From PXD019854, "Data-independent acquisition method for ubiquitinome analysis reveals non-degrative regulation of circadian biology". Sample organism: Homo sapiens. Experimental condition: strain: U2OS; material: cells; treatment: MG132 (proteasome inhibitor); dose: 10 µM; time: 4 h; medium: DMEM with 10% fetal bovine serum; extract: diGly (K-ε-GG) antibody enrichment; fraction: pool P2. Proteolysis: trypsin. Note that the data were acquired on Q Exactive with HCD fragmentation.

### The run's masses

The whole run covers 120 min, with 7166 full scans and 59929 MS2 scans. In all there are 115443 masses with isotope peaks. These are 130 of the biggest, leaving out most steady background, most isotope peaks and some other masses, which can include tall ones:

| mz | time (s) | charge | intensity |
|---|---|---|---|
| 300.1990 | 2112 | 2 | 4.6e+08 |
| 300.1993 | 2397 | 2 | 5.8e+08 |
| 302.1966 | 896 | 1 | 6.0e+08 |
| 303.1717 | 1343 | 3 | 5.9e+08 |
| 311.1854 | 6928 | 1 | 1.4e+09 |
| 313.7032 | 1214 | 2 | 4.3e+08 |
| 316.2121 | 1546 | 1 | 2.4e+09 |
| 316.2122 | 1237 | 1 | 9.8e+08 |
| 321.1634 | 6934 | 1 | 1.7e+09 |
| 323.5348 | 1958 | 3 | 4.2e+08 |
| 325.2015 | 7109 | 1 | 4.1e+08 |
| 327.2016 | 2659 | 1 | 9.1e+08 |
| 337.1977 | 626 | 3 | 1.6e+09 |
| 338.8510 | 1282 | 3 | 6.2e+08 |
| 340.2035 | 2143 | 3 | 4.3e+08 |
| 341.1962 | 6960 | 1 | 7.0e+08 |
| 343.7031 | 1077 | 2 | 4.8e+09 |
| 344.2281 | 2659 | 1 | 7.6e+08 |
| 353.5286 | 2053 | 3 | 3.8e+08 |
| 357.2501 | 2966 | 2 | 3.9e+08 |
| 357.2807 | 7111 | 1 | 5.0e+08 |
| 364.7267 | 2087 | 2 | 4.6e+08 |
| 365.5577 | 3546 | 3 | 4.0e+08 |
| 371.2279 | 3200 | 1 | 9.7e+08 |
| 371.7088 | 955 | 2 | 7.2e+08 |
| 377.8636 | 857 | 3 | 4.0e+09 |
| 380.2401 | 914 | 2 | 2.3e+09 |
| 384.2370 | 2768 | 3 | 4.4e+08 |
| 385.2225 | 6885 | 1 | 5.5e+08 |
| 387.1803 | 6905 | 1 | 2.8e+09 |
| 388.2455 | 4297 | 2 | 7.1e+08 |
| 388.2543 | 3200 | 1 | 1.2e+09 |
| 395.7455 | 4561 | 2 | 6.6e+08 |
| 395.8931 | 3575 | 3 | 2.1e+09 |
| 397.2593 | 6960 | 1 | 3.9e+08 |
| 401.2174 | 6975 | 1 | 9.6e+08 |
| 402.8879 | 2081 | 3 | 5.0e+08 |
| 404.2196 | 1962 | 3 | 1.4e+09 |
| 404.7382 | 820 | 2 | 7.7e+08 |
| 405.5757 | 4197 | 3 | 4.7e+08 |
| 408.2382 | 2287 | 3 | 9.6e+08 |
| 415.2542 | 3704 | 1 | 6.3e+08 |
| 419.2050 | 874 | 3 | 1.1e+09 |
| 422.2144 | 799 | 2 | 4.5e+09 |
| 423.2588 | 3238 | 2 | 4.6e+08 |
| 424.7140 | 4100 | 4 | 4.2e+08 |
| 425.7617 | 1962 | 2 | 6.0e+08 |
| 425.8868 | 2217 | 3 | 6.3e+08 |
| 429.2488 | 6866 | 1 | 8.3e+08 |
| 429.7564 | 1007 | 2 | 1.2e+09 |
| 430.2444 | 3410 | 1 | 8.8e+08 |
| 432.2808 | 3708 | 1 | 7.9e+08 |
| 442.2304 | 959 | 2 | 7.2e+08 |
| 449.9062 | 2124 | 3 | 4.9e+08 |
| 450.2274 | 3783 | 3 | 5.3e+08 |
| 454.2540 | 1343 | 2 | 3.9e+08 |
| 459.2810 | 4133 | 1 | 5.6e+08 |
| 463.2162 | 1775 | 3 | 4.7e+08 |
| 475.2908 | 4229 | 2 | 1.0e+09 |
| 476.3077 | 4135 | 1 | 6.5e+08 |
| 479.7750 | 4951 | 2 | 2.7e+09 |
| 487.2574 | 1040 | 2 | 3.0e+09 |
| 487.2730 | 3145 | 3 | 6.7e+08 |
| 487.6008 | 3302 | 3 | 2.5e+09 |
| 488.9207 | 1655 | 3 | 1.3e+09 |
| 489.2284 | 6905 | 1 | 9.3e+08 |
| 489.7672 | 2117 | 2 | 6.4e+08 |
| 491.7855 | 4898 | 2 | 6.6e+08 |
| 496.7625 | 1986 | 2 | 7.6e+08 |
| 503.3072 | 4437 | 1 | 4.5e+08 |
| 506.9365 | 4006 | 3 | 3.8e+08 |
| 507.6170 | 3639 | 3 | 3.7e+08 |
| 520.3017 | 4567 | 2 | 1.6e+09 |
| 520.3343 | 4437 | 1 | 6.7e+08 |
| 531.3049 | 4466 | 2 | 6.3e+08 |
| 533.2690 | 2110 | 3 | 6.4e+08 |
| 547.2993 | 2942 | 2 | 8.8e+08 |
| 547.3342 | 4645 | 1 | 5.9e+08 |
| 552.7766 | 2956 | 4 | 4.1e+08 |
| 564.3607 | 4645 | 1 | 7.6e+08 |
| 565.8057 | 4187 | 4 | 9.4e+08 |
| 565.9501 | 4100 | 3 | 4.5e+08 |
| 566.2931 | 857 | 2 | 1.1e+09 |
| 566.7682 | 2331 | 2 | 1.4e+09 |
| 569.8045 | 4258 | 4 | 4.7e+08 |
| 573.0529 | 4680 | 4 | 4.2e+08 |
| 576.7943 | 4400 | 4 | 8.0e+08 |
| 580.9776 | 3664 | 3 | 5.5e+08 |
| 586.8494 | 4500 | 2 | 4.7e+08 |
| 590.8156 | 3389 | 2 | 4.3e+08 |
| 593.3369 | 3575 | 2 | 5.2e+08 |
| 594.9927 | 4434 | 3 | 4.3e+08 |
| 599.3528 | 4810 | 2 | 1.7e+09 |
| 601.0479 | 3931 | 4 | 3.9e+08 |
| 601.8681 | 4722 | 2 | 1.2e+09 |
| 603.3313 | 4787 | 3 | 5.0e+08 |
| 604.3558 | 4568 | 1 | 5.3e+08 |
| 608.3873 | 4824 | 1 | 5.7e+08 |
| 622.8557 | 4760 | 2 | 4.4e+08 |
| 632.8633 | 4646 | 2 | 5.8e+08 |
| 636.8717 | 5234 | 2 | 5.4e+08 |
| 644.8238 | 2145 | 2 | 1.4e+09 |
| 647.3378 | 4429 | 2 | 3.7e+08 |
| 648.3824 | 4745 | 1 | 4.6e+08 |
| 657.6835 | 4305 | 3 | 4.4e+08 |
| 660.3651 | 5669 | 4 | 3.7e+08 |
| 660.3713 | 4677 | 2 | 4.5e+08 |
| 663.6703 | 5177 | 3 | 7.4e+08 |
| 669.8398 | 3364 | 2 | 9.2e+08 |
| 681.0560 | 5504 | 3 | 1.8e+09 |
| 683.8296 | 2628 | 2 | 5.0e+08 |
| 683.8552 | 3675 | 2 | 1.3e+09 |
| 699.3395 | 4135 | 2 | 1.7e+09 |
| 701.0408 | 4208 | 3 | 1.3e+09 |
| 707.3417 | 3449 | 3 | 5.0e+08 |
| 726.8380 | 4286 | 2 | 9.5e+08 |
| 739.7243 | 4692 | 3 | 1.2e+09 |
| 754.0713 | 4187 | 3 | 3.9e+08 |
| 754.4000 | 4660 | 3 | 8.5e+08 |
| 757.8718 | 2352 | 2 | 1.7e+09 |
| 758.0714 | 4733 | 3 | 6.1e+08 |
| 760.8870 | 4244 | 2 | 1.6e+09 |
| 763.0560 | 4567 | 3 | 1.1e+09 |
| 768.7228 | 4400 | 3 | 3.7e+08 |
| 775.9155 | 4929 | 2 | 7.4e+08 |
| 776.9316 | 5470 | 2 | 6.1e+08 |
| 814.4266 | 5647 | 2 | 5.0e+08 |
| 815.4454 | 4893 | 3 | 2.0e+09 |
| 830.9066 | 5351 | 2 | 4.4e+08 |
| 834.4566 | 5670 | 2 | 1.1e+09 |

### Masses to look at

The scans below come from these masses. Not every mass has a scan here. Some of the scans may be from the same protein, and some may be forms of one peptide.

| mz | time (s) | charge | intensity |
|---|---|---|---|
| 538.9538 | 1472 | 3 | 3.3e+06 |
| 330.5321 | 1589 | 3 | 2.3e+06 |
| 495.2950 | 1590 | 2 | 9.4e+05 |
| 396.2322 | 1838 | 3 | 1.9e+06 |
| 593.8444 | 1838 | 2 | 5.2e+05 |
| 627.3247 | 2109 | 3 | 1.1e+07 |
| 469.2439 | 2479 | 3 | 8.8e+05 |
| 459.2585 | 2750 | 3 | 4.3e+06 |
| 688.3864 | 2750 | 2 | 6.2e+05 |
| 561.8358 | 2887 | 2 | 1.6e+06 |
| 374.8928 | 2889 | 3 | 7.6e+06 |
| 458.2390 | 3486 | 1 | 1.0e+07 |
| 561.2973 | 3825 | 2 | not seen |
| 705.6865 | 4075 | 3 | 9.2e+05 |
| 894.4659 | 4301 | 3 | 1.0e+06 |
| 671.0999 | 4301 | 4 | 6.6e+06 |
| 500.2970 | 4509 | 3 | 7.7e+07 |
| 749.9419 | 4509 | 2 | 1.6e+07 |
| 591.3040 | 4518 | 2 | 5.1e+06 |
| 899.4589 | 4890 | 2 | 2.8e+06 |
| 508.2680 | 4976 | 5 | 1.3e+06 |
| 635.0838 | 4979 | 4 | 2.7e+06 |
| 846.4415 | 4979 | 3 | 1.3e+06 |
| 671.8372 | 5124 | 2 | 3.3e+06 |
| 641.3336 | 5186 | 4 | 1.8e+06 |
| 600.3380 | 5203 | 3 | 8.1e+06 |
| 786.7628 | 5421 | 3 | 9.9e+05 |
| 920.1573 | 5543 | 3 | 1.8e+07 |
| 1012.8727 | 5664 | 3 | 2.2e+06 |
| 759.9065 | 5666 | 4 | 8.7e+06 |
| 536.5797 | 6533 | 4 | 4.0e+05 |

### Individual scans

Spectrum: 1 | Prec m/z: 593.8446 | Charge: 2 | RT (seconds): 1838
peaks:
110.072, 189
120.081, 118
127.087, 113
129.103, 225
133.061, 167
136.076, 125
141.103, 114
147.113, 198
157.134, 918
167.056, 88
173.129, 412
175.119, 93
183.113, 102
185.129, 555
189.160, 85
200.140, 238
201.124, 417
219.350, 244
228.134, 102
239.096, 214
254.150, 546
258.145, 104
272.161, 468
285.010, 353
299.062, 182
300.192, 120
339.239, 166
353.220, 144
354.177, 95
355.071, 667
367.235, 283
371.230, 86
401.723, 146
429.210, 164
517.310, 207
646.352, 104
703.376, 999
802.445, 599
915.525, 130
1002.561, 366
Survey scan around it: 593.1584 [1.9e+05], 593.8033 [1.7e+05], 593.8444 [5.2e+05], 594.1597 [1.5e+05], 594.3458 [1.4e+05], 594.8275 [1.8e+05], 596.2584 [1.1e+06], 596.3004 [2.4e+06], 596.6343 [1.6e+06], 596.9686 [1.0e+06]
Leading candidate: ALSLVGEK[+114.0429]QK
Match confidence: 99%
Protein: Protein mono-ADP-ribosyltransferase PARP4 (PARP4, Q9UKK3)
Identified fragments: y1 at 147.113; y3 at 517.310; y4 at 646.352; y5 at 703.376; y6 at 802.445; y6 2+ at 401.723; y7 at 915.525; y8 at 1002.561; b2 at 185.129; b3 at 272.161; y1-H2O at 129.103; y2-NH3 at 258.145; b3-H2O at 254.150; b4-H2O at 367.235; a2 at 157.134; int. LS-CO at 173.129; int. LS-H2O at 183.113; int. LS at 201.124; int. SLV at 300.192; int. GEK[+114.0429] at 429.210

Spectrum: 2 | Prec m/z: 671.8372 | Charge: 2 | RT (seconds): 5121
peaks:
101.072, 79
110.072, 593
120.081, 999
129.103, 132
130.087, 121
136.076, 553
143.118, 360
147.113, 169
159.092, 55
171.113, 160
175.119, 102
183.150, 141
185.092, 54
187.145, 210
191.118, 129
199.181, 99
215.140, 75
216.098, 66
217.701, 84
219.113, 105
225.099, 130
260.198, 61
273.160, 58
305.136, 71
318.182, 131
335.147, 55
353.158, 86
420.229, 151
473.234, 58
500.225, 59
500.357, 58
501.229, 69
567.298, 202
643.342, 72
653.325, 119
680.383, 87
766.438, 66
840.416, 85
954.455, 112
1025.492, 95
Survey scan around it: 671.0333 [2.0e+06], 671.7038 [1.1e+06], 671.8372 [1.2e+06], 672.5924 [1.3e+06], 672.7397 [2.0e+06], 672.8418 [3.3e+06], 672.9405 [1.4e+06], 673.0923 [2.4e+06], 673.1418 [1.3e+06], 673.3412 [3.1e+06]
Leading candidate: GIFANC[+57.0215]IFC[+57.0215]LK
Match confidence: 99%
Protein: Protein mono-ADP-ribosyltransferase PARP4 (PARP4, Q9UKK3)
Identified fragments: y1 at 147.113; y2 at 260.198; y3 at 420.229; y4 at 567.298; y5 at 680.383; y6 at 840.416; y7 at 954.455; y8 at 1025.492; b2 at 171.113; b3 at 318.182; y1-H2O at 129.103; y1-NH3 at 130.087; a2 at 143.118; int. FA-CO at 191.118; int. FA at 219.113; immonium F at 120.081

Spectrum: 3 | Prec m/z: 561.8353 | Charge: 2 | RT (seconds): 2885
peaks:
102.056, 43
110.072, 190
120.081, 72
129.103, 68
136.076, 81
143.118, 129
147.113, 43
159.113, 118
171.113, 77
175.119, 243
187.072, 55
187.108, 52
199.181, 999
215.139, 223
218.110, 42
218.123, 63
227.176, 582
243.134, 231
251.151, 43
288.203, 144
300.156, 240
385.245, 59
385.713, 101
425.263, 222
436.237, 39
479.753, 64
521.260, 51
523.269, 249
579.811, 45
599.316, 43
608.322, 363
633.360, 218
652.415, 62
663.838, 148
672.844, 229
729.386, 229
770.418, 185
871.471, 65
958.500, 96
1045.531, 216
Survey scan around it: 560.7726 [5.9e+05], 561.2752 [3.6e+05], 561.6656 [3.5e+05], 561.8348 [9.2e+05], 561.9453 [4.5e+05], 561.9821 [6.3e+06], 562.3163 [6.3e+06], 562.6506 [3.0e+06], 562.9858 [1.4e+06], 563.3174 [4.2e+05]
Leading candidate: LGNSVLHLAAK
Match confidence: 90%
Protein: Nuclear factor NF-kappa-B p105 subunit (NFKB1, P19838)
Identified fragments: y1 at 147.113; y6 at 652.415; b2 at 171.113; y1-H2O at 129.103; y4-NH3 at 385.245; a2 at 143.118; immonium H at 110.072
Probable co-eluting peptide: LLLEGISSTHAHHLR (3+), giving y1 at 175.119; b2 at 227.176; y2 at 288.203; y3 at 425.263; y5 at 633.360; y6 at 770.418; y8 at 958.500; y9 at 1045.531

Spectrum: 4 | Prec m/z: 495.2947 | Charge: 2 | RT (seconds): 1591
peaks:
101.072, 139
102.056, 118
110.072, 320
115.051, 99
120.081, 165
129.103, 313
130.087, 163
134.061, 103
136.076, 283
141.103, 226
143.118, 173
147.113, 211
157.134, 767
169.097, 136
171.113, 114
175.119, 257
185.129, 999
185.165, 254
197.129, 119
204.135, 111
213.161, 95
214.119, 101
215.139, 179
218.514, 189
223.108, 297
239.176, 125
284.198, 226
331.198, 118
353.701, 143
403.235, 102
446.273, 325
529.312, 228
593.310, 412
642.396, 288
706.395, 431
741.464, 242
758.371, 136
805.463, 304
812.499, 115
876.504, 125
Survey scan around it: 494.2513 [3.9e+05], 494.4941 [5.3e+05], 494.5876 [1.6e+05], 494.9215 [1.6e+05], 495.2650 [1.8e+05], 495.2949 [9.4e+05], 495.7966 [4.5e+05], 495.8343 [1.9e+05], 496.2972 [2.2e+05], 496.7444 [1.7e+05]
Leading candidate: LAVLM[+15.9949]K[+114.0429]GK
Match confidence: 99%
Protein: Aladin (AAAS, Q9NRG9)
Identified fragments: y1 at 147.113; y2 at 204.135; y3 at 446.273; y4 at 593.310; y5 at 706.395; y5 2+ at 353.701; y6 at 805.463; y6 2+ at 403.235; y7 at 876.504; b2 at 185.129; b3 at 284.198; y1-H2O at 129.103; y1-NH3 at 130.087; y4-CH4SO at 529.312; y5-CH4SO at 642.396; y6-CH4SO at 741.464; y7-CH4SO at 812.499; a2 at 157.134; int. AV-CO at 143.118; int. AV at 171.113; int. VL-CO at 185.165; int. VL at 213.161

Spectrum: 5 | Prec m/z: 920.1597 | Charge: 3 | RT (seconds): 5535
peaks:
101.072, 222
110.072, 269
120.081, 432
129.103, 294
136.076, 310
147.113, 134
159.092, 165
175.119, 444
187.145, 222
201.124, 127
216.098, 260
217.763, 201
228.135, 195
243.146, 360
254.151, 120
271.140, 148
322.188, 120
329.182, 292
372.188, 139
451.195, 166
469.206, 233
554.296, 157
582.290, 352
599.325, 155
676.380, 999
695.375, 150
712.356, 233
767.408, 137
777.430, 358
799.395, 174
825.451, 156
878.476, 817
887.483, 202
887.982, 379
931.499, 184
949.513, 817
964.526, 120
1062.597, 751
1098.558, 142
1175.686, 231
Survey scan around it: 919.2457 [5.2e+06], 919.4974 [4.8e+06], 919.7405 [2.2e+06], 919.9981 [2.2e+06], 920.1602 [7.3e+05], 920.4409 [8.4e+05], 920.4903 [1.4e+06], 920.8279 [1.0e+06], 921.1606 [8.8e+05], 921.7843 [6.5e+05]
Leading candidate: GGGVTNLLWSPDGSK[+114.0429]ILATTPSAVFR
Match confidence: 90%
Protein: Aladin (AAAS, Q9NRG9)
Identified fragments: y1 at 175.119; y2 at 322.188; y6 at 676.380; y7 at 777.430; y8 at 878.476; y9 at 949.513; y10 at 1062.597; y11 at 1175.686; y16 2+ at 887.483; b4 at 271.140; b5 at 372.188; y9-H2O at 931.499; b6-NH3 at 469.206; b7-NH3 at 582.290; b8-NH3 at 695.375; a4 at 243.146; int. VT at 201.124; int. TN at 216.098; int. NL at 228.135; int. TNL at 329.182; immonium F at 120.081; immonium W at 159.092; y16 2+ isotope at 887.982

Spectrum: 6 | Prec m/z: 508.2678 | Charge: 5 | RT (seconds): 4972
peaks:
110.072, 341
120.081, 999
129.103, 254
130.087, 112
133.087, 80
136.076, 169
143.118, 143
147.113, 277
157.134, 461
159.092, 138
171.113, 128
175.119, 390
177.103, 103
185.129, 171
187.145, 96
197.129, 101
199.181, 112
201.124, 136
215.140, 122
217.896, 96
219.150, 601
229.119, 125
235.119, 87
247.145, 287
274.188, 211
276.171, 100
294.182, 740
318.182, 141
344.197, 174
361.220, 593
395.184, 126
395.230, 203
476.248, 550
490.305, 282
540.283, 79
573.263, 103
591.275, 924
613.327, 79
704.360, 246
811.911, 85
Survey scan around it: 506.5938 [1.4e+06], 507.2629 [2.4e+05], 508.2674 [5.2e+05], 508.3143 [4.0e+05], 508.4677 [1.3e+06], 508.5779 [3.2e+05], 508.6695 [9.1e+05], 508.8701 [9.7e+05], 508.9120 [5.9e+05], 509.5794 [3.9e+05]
Leading candidate: VFAWHPHTNK[+114.0429]FAVALLDDSVR
Match confidence: 90%
Protein: Aladin (AAAS, Q9NRG9)
Identified fragments: y1 at 175.119; y2 at 274.188; y3 at 361.220; y4 at 476.248; y5 at 591.275; y6 at 704.360; b2 at 247.145; b3 at 318.182; y3-NH3 at 344.197; y5-H2O at 573.263; a2 at 219.150; int. AV-CO at 143.118; int. AL-CO at 157.134; int. AV at 171.113; int. AL at 185.129; int. LD-CO at 201.124; int. LD at 229.119; int. HP at 235.119; int. AWH at 395.184; immonium H at 110.072; immonium F at 120.081; immonium W at 159.092

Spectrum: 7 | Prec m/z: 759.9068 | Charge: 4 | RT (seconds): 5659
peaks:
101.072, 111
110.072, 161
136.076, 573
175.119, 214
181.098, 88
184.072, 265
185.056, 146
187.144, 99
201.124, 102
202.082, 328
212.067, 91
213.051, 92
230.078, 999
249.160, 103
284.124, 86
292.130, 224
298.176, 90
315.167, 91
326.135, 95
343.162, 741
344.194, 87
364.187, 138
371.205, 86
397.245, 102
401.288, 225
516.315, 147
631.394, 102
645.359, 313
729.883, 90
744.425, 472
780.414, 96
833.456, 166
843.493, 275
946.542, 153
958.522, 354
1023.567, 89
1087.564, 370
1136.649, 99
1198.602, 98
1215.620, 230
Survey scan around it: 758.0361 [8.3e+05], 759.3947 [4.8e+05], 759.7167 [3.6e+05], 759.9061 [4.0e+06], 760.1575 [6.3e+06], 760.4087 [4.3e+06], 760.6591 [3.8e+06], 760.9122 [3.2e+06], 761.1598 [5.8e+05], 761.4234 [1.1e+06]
Leading candidate: NDLYQTPLHLAVITK[+114.0429]QEDVVEDLLR
Match confidence: 90%
Protein: Nuclear factor NF-kappa-B p105 subunit (NFKB1, P19838)
Identified fragments: y1 at 175.119; y3 at 401.288; y4 at 516.315; y5 at 645.359; y6 at 744.425; y7 at 843.493; y8 at 958.522; y9 at 1087.564; y10 at 1215.620; b2 at 230.078; b3 at 343.162; y10-NH3 at 1198.602; b2-H2O at 212.067; b2-NH3 at 213.051; b3-NH3 at 326.135; a2 at 202.082; a3 at 315.167; int. YQ at 292.130; int. TK[+114.0429] at 344.194; int. K[+114.0429]Q at 371.205; int. PLHLAV at 631.394; immonium Q at 101.072; immonium H at 110.072; immonium Y at 136.076

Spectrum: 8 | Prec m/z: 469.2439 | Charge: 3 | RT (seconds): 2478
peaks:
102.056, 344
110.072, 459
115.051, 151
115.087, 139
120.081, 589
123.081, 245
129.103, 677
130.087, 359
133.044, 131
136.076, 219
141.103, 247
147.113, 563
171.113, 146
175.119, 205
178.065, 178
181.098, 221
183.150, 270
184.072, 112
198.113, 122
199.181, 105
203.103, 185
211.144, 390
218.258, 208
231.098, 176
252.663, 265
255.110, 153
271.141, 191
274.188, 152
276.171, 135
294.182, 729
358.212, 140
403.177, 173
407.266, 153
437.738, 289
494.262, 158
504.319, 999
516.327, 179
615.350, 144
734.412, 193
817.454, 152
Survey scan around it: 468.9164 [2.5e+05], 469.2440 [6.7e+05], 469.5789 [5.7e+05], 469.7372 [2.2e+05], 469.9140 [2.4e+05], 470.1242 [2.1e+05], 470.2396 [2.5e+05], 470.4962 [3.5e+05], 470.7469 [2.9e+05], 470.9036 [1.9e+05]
Leading candidate: C[+57.0215]K[+114.0429]PTATEPLFK
Match confidence: 99%
Protein: Protein mono-ADP-ribosyltransferase PARP4 (PARP4, Q9UKK3)
Identified fragments: y1 at 147.113; y2 at 294.182; y3 at 407.266; y4 at 504.319; y4 2+ at 252.663; y6 at 734.412; b2 at 403.177; y1-H2O at 129.103; y1-NH3 at 130.087; y2-H2O at 276.171; y5-H2O at 615.350; a1 at 133.044; int. PL-CO at 183.150; int. TE-CO at 203.103; int. PL at 211.144; int. TE at 231.098; int. PLF at 358.212; immonium E at 102.056; immonium F at 120.081

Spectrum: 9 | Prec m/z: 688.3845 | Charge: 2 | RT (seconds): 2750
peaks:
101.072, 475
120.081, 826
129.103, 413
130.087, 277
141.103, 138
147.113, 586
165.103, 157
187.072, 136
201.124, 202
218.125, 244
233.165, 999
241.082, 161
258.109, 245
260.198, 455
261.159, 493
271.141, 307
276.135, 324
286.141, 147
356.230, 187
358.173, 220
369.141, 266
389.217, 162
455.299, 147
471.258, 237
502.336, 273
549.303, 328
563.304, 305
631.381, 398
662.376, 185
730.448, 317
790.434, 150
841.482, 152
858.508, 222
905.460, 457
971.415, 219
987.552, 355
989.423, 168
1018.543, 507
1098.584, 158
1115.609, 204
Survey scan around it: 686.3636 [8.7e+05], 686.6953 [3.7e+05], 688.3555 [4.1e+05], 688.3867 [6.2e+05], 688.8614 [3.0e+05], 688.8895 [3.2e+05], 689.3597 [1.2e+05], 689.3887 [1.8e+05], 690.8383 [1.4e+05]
Leading candidate: IFQEQVEK[+114.0429]LK
Match confidence: 99%
Protein: COUP transcription factor 2 (NR2F2, P24468) (or a close relative)
Identified fragments: y1 at 147.113; y2 at 260.198; y3 at 502.336; y4 at 631.381; y5 at 730.448; y6 at 858.508; y7 at 987.552; y8 at 1115.609; b2 at 261.159; b3 at 389.217; y1-H2O at 129.103; y1-NH3 at 130.087; y6-NH3 at 841.482; y8-NH3 at 1098.584; y8-H2O 2+ at 549.303; a2 at 233.165; int. QE at 258.109; int. FQ at 276.135; int. K[+114.0429]L at 356.230; int. VEK[+114.0429] at 471.258; immonium Q at 101.072; immonium F at 120.081

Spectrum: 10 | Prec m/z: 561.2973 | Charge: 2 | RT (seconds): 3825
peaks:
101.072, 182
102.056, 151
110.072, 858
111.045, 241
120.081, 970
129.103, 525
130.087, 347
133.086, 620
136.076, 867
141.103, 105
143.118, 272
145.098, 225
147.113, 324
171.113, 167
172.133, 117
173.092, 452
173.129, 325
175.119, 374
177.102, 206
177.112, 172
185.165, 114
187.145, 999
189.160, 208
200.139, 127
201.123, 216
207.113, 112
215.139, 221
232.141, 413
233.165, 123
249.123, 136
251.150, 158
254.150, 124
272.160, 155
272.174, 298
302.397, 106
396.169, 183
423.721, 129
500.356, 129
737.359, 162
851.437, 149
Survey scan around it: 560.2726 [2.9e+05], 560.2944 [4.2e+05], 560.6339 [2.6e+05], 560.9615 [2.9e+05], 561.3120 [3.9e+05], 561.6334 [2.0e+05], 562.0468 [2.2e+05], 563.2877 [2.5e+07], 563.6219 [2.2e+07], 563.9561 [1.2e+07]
Leading candidate: no confident match

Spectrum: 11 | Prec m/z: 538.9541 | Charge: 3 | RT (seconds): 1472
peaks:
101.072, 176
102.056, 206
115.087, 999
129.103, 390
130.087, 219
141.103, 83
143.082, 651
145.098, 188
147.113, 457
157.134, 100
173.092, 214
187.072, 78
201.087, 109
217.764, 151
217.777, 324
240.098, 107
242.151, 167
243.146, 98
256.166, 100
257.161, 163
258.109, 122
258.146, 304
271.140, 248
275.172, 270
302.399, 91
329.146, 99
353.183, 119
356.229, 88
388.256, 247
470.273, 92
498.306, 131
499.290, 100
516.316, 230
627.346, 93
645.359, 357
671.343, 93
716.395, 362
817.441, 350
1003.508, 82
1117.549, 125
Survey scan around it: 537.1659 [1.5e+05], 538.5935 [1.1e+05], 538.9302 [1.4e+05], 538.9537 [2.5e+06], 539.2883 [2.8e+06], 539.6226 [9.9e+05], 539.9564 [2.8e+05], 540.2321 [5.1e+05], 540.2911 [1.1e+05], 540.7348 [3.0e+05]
Leading candidate: AALK[+114.0429]NGETAEQLQK
Match confidence: 99%
Protein: Protein mono-ADP-ribosyltransferase PARP4 (PARP4, Q9UKK3)
Identified fragments: y1 at 147.113; y2 at 275.172; y3 at 388.256; y4 at 516.316; y5 at 645.359; y6 at 716.395; y7 at 817.441; y9 at 1003.508; y10 at 1117.549; b2 at 143.082; b3 at 256.166; b4 at 498.306; y1-H2O at 129.103; y1-NH3 at 130.087; y2-H2O at 257.161; y2-NH3 at 258.146; y4-NH3 at 499.290; y5-H2O at 627.346; y11-H2O 2+ at 671.343; a2 at 115.087; int. TA-CO at 145.098; int. TA at 173.092; int. GE at 187.072; int. AE at 201.087; int. EQ-H2O at 240.098; int. QL at 242.151; int. EQ at 258.109; int. AEQ at 329.146; int. LK[+114.0429] at 356.229; int. LK[+114.0429]N at 470.273; immonium Q at 101.072; immonium E at 102.056

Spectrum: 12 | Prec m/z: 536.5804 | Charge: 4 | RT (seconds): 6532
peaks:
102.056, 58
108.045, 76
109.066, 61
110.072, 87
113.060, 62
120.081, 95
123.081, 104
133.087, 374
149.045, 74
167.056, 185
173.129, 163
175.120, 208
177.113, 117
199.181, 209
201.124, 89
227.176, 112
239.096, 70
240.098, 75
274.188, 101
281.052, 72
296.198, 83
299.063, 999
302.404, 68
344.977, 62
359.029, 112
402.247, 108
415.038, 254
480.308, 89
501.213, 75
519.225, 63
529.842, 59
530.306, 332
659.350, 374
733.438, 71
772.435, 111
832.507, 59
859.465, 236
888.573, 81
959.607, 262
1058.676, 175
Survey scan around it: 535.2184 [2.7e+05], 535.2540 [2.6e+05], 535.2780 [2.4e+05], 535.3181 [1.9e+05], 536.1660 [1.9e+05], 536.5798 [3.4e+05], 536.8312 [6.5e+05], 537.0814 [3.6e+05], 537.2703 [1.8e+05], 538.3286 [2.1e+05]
Leading candidate: LLILHQAVAVILSLEQQVR
Match confidence: 99%
Protein: Transcription factor 4 (TCF4, P15884) (or a close relative)
Identified fragments: y1 at 175.120; y2 at 274.188; y3 at 402.247; y4 at 530.306; y5 at 659.350; y6 at 772.435; y7 at 859.465; b2 at 227.176; b8 at 888.573; b9 at 959.607; b9 2+ at 480.308; b10 at 1058.676; b10 2+ at 529.842; a2 at 199.181; int. LS-CO at 173.129; int. LS at 201.124; immonium E at 102.056; immonium H at 110.072

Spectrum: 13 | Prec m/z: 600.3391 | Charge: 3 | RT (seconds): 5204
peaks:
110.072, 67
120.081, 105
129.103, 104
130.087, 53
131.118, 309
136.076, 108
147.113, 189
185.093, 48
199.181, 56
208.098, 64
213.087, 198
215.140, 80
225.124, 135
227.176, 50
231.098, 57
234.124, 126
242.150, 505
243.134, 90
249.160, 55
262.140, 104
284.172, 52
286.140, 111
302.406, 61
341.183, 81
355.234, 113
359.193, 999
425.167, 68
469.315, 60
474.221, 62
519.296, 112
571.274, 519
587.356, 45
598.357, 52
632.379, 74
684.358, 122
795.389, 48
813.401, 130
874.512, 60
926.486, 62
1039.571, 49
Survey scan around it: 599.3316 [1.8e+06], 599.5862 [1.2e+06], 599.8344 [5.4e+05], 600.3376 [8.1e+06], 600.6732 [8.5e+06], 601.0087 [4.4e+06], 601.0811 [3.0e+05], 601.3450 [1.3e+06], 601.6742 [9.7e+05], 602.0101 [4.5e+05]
Leading candidate: LQLYK[+114.0429]LLEIPDPDK
Match confidence: 99%
Protein: Nuclear factor NF-kappa-B p105 subunit (NFKB1, P19838)
Identified fragments: y1 at 147.113; y2 at 262.140; y3 at 359.193; y4 at 474.221; y5 at 571.274; y5 2+ at 286.140; y6 at 684.358; y7 at 813.401; y8 at 926.486; y9 at 1039.571; b2 at 242.150; b3 at 355.234; y1-H2O at 129.103; y1-NH3 at 130.087; y3-H2O at 341.183; y7-H2O at 795.389; b2-NH3 at 225.124; int. PD-CO at 185.093; int. LL-CO at 199.181; int. PD at 213.087; int. LE-CO at 215.140; int. LL at 227.176; int. LE at 243.134; int. PDPD at 425.167; int. K[+114.0429]LL at 469.315; int. LYK[+114.0429] at 519.296; int. K[+114.0429]LLE at 598.357; int. LYK[+114.0429]L at 632.379; immonium Y at 136.076

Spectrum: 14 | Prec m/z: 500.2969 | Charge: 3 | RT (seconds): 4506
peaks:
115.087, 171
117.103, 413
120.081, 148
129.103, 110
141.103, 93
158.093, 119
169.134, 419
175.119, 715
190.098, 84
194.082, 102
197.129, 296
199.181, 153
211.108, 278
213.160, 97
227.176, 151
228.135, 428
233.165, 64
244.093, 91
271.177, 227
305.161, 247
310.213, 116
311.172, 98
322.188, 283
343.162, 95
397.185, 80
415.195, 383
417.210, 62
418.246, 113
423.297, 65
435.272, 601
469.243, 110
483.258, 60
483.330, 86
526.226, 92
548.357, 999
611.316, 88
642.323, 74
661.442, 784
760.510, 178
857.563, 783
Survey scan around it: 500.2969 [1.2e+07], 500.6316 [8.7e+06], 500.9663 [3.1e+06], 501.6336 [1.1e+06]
Leading candidate: VQDGK[+114.0429]PVILLFR
Match confidence: 99%
Protein: Aladin (AAAS, Q9NRG9)
Identified fragments: y1 at 175.119; y2 at 322.188; y3 at 435.272; y4 at 548.357; y5 at 661.442; y6 at 760.510; y7 at 857.563; b2 at 228.135; b3 at 343.162; b5 at 642.323; y1-NH3 at 158.093; y2-NH3 at 305.161; y3-NH3 at 418.246; b2-NH3 at 211.108; int. PV-CO at 169.134; int. PV at 197.129; int. IL-CO at 199.181; int. VI at 213.160; int. IL at 227.176; int. QD at 244.093; int. PVI at 310.213; int. DGK[+114.0429] at 415.195; int. PVIL at 423.297; immonium F at 120.081

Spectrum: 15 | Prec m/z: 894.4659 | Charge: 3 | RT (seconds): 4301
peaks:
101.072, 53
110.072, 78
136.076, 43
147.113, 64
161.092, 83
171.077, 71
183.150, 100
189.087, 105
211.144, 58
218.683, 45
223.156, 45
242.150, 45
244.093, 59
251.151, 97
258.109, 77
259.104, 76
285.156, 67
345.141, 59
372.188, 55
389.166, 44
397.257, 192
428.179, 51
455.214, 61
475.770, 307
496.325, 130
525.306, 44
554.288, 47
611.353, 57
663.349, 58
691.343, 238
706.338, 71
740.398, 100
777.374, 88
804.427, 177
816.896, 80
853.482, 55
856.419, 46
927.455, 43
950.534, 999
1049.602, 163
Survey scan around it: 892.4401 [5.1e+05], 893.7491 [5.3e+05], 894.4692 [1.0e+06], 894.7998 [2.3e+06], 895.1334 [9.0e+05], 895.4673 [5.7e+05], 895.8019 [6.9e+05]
Leading candidate: TSSSTK[+114.0429]AGLQDASGNLVPLEDVHIK
Match confidence: 90%
Protein: Protein mono-ADP-ribosyltransferase PARP4 (PARP4, Q9UKK3)
Identified fragments: y1 at 147.113; y3 at 397.257; y4 at 496.325; y5 at 611.353; y6 at 740.398; y7 at 853.482; y8 at 950.534; y8 2+ at 475.770; y9 at 1049.602; y9 2+ at 525.306; b2 at 189.087; b6 at 706.338; b7 at 777.374; b16 2+ at 816.896; b2-H2O at 171.077; b3-H2O at 258.109; b4-H2O at 345.141; a2 at 161.092; int. PL-CO at 183.150; int. PL at 211.144; int. HI-CO at 223.156; int. LQ at 242.150; int. QD at 244.093; int. HI at 251.151; int. SGN at 259.104; int. GNL at 285.156; int. SGNL at 372.188; int. PLED at 455.214; int. PLEDV at 554.288; int. PLEDVH at 691.343; immonium Q at 101.072; immonium H at 110.072

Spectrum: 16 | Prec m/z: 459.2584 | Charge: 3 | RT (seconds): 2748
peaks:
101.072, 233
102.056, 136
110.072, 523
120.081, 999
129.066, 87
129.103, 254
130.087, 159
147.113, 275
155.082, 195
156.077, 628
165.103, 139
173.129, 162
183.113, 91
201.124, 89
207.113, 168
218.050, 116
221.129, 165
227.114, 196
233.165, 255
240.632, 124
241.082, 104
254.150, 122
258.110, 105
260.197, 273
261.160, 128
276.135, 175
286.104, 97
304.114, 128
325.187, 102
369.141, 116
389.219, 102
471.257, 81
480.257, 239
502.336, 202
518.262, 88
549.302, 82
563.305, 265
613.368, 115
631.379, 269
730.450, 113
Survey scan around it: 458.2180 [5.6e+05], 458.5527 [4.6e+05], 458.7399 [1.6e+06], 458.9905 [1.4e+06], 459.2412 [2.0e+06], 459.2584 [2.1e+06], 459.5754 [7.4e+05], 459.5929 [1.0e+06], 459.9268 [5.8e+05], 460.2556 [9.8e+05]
Same neutral mass as scan 9, in a different charge state and at about the same time. The peaks in common include that scan's b2, b3, y1, y2, y3, y4 and y5.
Leading candidate: IFQEQVEK[+114.0429]LK
Match confidence: 99%
Protein: COUP transcription factor 2 (NR2F2, P24468) (or a close relative)
Identified fragments: y1 at 147.113; y2 at 260.197; y3 at 502.336; y4 at 631.379; y5 at 730.450; b2 at 261.160; b3 at 389.219; b4 at 518.262; y1-H2O at 129.103; y1-NH3 at 130.087; y4-H2O at 613.368; y8-H2O 2+ at 549.302; a2 at 233.165; int. VEK[+114.0429] at 471.257; immonium Q at 101.072; immonium E at 102.056; immonium F at 120.081

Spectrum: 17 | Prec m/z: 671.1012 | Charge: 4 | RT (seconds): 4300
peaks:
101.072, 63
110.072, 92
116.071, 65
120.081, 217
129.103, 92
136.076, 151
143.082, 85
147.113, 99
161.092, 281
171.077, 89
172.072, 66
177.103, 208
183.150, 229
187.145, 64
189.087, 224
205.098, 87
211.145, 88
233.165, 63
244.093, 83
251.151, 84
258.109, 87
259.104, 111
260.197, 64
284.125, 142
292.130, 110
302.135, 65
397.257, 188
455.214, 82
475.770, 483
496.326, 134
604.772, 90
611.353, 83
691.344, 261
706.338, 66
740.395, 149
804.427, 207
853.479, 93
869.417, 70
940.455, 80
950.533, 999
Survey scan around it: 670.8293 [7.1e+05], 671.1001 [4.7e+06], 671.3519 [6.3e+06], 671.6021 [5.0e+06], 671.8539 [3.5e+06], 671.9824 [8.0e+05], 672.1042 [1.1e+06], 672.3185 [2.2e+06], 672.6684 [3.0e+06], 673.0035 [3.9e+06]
The same neutral mass as scan 15, at another charge and at about the same time. The peaks in common include scan 15's y1, y3, y4, y5, y6, y7, y8 and y8 2+.
Leading candidate: TSSSTK[+114.0429]AGLQDASGNLVPLEDVHIK
Match confidence: 90%
Protein: Protein mono-ADP-ribosyltransferase PARP4 (PARP4, Q9UKK3)
Identified fragments: y1 at 147.113; y2 at 260.197; y3 at 397.257; y4 at 496.326; y5 at 611.353; y6 at 740.395; y7 at 853.479; y8 at 950.533; y8 2+ at 475.770; b2 at 189.087; b6 at 706.338; y1-H2O at 129.103; b2-H2O at 171.077; b3-H2O at 258.109; a2 at 161.092; int. GN at 172.072; int. PL-CO at 183.150; int. PL at 211.145; int. QD at 244.093; int. HI at 251.151; int. SGN at 259.104; int. PLED at 455.214; int. PLEDVH at 691.344; immonium Q at 101.072; immonium H at 110.072

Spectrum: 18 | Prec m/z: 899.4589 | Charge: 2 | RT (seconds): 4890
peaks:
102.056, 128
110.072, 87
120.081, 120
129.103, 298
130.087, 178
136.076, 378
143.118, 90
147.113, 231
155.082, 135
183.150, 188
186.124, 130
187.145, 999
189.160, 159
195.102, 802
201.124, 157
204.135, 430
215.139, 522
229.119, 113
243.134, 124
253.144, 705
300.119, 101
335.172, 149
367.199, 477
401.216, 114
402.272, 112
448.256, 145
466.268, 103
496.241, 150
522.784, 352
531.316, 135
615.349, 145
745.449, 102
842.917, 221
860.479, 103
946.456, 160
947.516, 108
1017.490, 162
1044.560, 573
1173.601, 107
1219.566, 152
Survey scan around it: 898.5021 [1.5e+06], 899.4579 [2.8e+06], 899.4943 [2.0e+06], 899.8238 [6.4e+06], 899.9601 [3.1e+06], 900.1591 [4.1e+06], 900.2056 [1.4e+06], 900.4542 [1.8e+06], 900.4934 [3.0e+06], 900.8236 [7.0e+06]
Leading candidate: LPGPTLW[+15.9949]ASYSLEYGK
Match confidence: 90%
Protein: Adenine phosphoribosyltransferase (APRT, P07741)
Identified fragments: y1 at 147.113; y2 at 204.135; y3 at 367.199; y4 at 496.241; y8 at 946.456; y9 at 1017.490; y10 at 1219.566; y15 2+ at 842.917; b5 at 466.268; y1-H2O at 129.103; y1-NH3 at 130.087; y2-H2O at 186.124; b5-H2O at 448.256; a2 at 183.150; immonium E at 102.056; immonium Y at 136.076

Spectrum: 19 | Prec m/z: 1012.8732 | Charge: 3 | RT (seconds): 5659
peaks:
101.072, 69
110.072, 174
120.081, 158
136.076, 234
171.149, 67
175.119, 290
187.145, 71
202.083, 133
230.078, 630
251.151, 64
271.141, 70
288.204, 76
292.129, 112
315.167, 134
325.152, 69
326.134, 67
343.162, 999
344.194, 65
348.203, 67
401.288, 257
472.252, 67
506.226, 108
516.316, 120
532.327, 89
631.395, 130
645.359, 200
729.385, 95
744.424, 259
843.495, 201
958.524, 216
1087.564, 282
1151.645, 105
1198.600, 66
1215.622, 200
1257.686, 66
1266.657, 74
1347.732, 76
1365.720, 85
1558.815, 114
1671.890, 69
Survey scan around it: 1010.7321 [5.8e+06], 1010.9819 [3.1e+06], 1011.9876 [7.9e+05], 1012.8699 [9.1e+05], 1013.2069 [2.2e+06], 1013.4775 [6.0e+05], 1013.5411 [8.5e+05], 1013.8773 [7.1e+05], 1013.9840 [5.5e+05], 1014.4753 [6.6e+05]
The same neutral mass as scan 7, in a different charge state and at about the same time. The peaks in common include scan 7's y3, y4, y5, y6, y7, y8, y9 and y10.
Leading candidate: NDLYQTPLHLAVITK[+114.0429]QEDVVEDLLR
Match confidence: 99%
Protein: Nuclear factor NF-kappa-B p105 subunit (NFKB1, P19838)
Identified fragments: y1 at 175.119; y2 at 288.204; y3 at 401.288; y4 at 516.316; y5 at 645.359; y6 at 744.424; y7 at 843.495; y8 at 958.524; y9 at 1087.564; y10 at 1215.622; y11 2+ at 729.385; y12 at 1558.815; y13 at 1671.890; y19 2+ at 1151.645; y22 2+ at 1347.732; b2 at 230.078; b3 at 343.162; b4 at 506.226; b11 at 1266.657; b12 at 1365.720; y10-NH3 at 1198.600; y21-NH3 2+ at 1257.686; b3-H2O at 325.152; b3-NH3 at 326.134; a2 at 202.083; a3 at 315.167; int. LH at 251.151; int. YQ at 292.129; int. TK[+114.0429] at 344.194; int. PLH at 348.203; int. TK[+114.0429]Q at 472.252; int. PLHLA at 532.327; int. PLHLAV at 631.395; immonium Q at 101.072; immonium H at 110.072; immonium Y at 136.076

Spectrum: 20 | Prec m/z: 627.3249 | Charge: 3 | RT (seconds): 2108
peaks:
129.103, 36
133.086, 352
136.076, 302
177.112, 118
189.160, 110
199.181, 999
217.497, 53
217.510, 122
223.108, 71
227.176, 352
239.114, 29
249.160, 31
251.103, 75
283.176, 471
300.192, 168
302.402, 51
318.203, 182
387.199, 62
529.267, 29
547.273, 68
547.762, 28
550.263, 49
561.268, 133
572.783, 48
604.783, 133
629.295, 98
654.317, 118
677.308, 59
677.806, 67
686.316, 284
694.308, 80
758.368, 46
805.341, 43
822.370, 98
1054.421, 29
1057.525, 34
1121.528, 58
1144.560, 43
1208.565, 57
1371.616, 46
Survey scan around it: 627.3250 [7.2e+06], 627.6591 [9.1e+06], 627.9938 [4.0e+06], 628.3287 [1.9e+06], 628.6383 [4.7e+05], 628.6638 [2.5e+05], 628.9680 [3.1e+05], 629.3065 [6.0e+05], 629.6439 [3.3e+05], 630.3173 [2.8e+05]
Leading candidate: unassigned

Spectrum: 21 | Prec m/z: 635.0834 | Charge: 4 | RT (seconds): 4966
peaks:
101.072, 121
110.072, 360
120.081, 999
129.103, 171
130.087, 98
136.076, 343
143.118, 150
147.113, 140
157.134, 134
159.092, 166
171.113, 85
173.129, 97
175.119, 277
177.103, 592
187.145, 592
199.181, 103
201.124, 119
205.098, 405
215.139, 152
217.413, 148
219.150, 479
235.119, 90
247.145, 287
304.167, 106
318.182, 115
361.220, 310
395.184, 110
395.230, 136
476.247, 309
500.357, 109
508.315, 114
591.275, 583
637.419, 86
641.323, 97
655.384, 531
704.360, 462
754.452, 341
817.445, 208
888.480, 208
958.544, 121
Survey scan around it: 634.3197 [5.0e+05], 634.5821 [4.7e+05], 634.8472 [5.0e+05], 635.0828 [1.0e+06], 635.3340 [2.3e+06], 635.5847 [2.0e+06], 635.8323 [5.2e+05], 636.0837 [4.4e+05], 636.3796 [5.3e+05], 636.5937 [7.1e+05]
Same neutral mass as scan 6, in a different charge state and at about the same time. Shared peaks include scan 6's b2, b3, y1, y3, y4, y5 and y6.
Leading candidate: VFAWHPHTNK[+114.0429]FAVALLDDSVR
Match confidence: 99%
Protein: Aladin (AAAS, Q9NRG9)
Identified fragments: y1 at 175.119; y3 at 361.220; y4 at 476.247; y5 at 591.275; y6 at 704.360; y7 at 817.445; y8 at 888.480; b2 at 247.145; b3 at 318.182; b5 at 641.323; a2 at 219.150; int. AV-CO at 143.118; int. AV at 171.113; int. HP at 235.119; int. AWH at 395.184; immonium H at 110.072; immonium F at 120.081; immonium W at 159.092

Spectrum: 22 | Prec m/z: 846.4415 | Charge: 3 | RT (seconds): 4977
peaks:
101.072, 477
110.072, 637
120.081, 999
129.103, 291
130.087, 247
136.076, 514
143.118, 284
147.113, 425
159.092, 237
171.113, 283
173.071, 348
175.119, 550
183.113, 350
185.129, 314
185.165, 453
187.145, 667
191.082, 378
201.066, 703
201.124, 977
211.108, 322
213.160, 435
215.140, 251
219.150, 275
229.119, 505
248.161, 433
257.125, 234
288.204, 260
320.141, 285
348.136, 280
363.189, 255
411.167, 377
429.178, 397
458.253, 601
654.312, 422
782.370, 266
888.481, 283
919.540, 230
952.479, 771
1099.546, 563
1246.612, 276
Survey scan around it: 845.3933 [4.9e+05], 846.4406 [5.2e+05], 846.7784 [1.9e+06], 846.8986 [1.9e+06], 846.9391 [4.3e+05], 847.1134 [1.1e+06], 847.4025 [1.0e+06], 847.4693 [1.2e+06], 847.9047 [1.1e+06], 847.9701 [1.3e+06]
Leading candidate: VFAWHPHTNK[+114.0429]FAVALLDDSVR
Match confidence: 60%
Protein: Aladin (AAAS, Q9NRG9), if the peptide is right
Identified fragments: y1 at 175.119; y8 at 888.481; a2 at 219.150; immonium H at 110.072; immonium F at 120.081; immonium W at 159.092

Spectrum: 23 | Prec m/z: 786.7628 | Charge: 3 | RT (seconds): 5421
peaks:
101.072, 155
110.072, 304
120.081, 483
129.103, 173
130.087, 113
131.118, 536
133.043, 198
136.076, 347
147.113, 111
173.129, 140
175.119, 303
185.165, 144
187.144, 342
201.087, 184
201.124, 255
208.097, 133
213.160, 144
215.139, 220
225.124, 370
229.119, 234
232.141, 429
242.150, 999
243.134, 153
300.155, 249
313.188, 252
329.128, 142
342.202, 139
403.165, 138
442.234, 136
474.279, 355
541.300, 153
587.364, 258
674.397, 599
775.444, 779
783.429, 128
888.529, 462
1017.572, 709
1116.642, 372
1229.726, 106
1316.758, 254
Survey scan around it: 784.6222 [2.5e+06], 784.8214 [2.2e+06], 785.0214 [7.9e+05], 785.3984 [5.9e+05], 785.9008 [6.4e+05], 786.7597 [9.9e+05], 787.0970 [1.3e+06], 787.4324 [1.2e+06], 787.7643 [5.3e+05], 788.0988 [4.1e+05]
Leading candidate: LQAEVLEC[+57.0215]VSLVELTSLK[+114.0429]GR
Match confidence: 99%
Protein: Adenine phosphoribosyltransferase (APRT, P07741)
Identified fragments: y1 at 175.119; y2 at 232.141; y3 at 474.279; y4 at 587.364; y5 at 674.397; y6 at 775.444; y7 at 888.529; y8 at 1017.572; y9 at 1116.642; y10 at 1229.726; y11 at 1316.758; b2 at 242.150; b3 at 313.188; b4 at 442.234; b5 at 541.300; b7 at 783.429; b2-NH3 at 225.124; int. SL-CO at 173.129; int. VL-CO at 185.165; int. LT-CO at 187.144; int. AE at 201.087; int. SL at 201.124; int. VL at 213.160; int. LT at 215.139; int. EV at 229.119; int. LE at 243.134; int. AEV at 300.155; int. EVL at 342.202; int. LEC[+57.0215] at 403.165; immonium Q at 101.072; immonium C(cam) at 133.043

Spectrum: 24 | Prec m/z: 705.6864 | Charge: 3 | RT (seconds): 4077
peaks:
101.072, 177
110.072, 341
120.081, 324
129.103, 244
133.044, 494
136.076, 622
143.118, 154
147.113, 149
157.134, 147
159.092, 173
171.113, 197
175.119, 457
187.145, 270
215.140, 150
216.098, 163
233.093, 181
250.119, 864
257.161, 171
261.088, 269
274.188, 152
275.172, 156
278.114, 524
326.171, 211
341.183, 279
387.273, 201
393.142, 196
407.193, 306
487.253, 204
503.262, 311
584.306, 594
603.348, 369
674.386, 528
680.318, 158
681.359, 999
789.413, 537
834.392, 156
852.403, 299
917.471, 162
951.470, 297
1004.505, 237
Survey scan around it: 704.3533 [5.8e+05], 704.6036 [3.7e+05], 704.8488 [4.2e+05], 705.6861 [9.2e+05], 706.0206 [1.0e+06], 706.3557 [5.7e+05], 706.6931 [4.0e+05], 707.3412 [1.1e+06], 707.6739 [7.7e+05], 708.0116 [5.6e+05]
Leading candidate: NYDPYK[+114.0429]PLDITPPPDQK
Match confidence: 90%
Protein: Protein mono-ADP-ribosyltransferase PARP4 (PARP4, Q9UKK3)
Identified fragments: y1 at 147.113; y2 at 275.172; y4 at 487.253; y5 at 584.306; y6 at 681.359; y6 2+ at 341.183; b2 at 278.114; b3 at 393.142; y1-H2O at 129.103; y2-H2O at 257.161; b2-NH3 at 261.088; a2 at 250.119; int. PLD at 326.171; int. PPPD at 407.193; int. PYK[+114.0429] at 503.262; immonium Q at 101.072; immonium Y at 136.076
Probable co-eluting peptide: AWDAHVTAVC[+57.0215]SQDASELVR (3+), giving y1 at 175.119; y2 at 274.188; y3 at 387.273; y5 at 603.348; y6 at 674.386; b6 at 680.318; y7 at 789.413; b8 at 852.403; y8 at 917.471; b9 at 951.470; y9 at 1004.505

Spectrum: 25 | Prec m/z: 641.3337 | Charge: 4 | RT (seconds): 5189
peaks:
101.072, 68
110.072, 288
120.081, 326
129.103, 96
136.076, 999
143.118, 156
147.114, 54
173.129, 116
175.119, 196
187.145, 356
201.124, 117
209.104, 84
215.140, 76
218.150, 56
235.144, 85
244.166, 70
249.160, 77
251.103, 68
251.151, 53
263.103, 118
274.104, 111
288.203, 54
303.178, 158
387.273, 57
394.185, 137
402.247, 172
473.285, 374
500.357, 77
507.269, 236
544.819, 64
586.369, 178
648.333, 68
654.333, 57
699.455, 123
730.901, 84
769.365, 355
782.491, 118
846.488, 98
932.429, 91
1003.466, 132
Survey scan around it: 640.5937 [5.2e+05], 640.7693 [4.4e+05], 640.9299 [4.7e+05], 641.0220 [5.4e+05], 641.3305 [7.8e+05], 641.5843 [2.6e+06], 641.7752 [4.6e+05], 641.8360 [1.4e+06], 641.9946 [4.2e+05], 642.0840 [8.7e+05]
Leading candidate: HANALFDYAVTGDVK[+114.0429]M[+15.9949]LLAVQR
Match confidence: 99%
Protein: Nuclear factor NF-kappa-B p105 subunit (NFKB1, P19838)
Identified fragments: y1 at 175.119; y2 at 303.178; y3 at 402.247; y4 at 473.285; y5 at 586.369; y6 at 699.455; y7 at 846.488; y8 2+ at 544.819; y12 2+ at 730.901; b2 at 209.104; b4 at 394.185; b5 at 507.269; b6 at 654.333; b7 at 769.365; b8 at 932.429; b9 at 1003.466; y7-CH4SO at 782.491; int. VT-CO at 173.129; int. VT at 201.124; int. FD at 263.103; int. TGD at 274.104; immonium Q at 101.072; immonium H at 110.072; immonium F at 120.081; immonium Y at 136.076

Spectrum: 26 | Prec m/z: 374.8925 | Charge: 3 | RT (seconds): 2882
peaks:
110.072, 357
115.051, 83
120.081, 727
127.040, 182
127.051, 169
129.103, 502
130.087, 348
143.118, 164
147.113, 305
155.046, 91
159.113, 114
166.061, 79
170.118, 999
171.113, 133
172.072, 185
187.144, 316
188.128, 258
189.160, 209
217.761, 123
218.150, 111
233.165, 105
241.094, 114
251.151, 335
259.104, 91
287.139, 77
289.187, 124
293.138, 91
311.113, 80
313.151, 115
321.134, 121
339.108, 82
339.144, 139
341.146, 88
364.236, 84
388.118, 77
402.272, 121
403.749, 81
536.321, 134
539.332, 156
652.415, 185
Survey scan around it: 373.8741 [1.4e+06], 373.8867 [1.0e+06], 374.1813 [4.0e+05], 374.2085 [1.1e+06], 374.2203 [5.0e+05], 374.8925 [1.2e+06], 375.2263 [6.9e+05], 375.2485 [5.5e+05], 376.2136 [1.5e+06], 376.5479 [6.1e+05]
The same neutral mass as scan 3, in a different charge state and at about the same time. The peaks in common include scan 3's b2, y1 and y6.
Leading candidate: LGNSVLHLAAK
Match confidence: 99%
Protein: Nuclear factor NF-kappa-B p105 subunit (NFKB1, P19838)
Identified fragments: y1 at 147.113; y2 at 218.150; y3 at 289.187; y4 at 402.272; y5 at 539.332; y6 at 652.415; b2 at 171.113; y1-H2O at 129.103; y1-NH3 at 130.087; a2 at 143.118; int. GNS-H2O at 241.094; int. GNS at 259.104; int. LHL at 364.236; immonium H at 110.072

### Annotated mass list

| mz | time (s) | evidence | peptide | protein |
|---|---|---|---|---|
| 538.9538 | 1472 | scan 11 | AALK[+114.0429]NGETAEQLQK | PARP4 |
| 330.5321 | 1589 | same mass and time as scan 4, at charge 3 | LAVLM[+15.9949]K[+114.0429]GK | AAAS |
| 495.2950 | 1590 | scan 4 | LAVLM[+15.9949]K[+114.0429]GK | AAAS |
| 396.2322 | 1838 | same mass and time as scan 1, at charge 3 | ALSLVGEK[+114.0429]QK | PARP4 |
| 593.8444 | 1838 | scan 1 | ALSLVGEK[+114.0429]QK | PARP4 |
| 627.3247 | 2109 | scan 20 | not assigned | - |
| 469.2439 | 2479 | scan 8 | C[+57.0215]K[+114.0429]PTATEPLFK | PARP4 |
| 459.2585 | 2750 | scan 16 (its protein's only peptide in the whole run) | IFQEQVEK[+114.0429]LK | NR2F2 (or a close relative) (rests on one peptide) |
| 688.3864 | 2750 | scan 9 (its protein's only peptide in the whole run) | IFQEQVEK[+114.0429]LK | NR2F2 (or a close relative) (rests on one peptide) |
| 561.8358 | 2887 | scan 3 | LGNSVLHLAAK | NFKB1 |
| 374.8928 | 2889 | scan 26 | LGNSVLHLAAK | NFKB1 |
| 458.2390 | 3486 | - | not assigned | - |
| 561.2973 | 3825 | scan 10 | not assigned | - |
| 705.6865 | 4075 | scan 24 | NYDPYK[+114.0429]PLDITPPPDQK | PARP4 |
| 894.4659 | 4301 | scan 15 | TSSSTK[+114.0429]AGLQDASGNLVPLEDVHIK | PARP4 |
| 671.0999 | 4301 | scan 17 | TSSSTK[+114.0429]AGLQDASGNLVPLEDVHIK | PARP4 |
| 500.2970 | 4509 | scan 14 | VQDGK[+114.0429]PVILLFR | AAAS |
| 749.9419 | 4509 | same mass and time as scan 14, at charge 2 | VQDGK[+114.0429]PVILLFR | AAAS |
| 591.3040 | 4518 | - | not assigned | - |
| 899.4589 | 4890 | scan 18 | LPGPTLW[+15.9949]ASYSLEYGK | APRT |
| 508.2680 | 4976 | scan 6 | VFAWHPHTNK[+114.0429]FAVALLDDSVR | AAAS |
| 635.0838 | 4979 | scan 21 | VFAWHPHTNK[+114.0429]FAVALLDDSVR | AAAS |
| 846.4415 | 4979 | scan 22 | VFAWHPHTNK[+114.0429]FAVALLDDSVR (uncertain) | AAAS, if the peptide is right |
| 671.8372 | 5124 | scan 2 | GIFANC[+57.0215]IFC[+57.0215]LK | PARP4 |
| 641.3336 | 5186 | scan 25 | HANALFDYAVTGDVK[+114.0429]M[+15.9949]LLAVQR | NFKB1 |
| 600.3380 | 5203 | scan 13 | LQLYK[+114.0429]LLEIPDPDK | NFKB1 |
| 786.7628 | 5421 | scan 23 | LQAEVLEC[+57.0215]VSLVELTSLK[+114.0429]GR | APRT |
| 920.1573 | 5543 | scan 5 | GGGVTNLLWSPDGSK[+114.0429]ILATTPSAVFR | AAAS |
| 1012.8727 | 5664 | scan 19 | NDLYQTPLHLAVITK[+114.0429]QEDVVEDLLR | NFKB1 |
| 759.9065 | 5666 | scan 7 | NDLYQTPLHLAVITK[+114.0429]QEDVVEDLLR | NFKB1 |
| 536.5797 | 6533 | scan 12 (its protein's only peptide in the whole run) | LLILHQAVAVILSLEQQVR | TCF4 (or a close relative) (rests on one peptide) |

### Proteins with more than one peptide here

- Scans 1, 2, 8, 11, 15, 17 and 24: 6 peptides of Protein mono-ADP-ribosyltransferase PARP4 (PARP4, Q9UKK3). These scans cover residues 4-14, 91-107, 306-319, 605-629, 902-911 and 1293-1303 of its 1724 residues.
- Scans 3, 7, 13, 19, 25 and 26: 4 peptides of Nuclear factor NF-kappa-B p105 subunit (NFKB1, P19838). These scans cover residues 512-533, 579-603, 614-624 and 817-830 of its 968 residues.
- Scans 4, 5, 6, 14 and 21: 4 peptides of Aladin (AAAS, Q9NRG9). These scans cover residues 156-176, 287-312, 411-418 and 421-432 of its 546 residues. Scan 22 may belong here too.
- Scans 18 and 23: 2 peptides of Adenine phosphoribosyltransferase (APRT, P07741). These scans cover residues 92-107 and 146-165 of its 180 residues.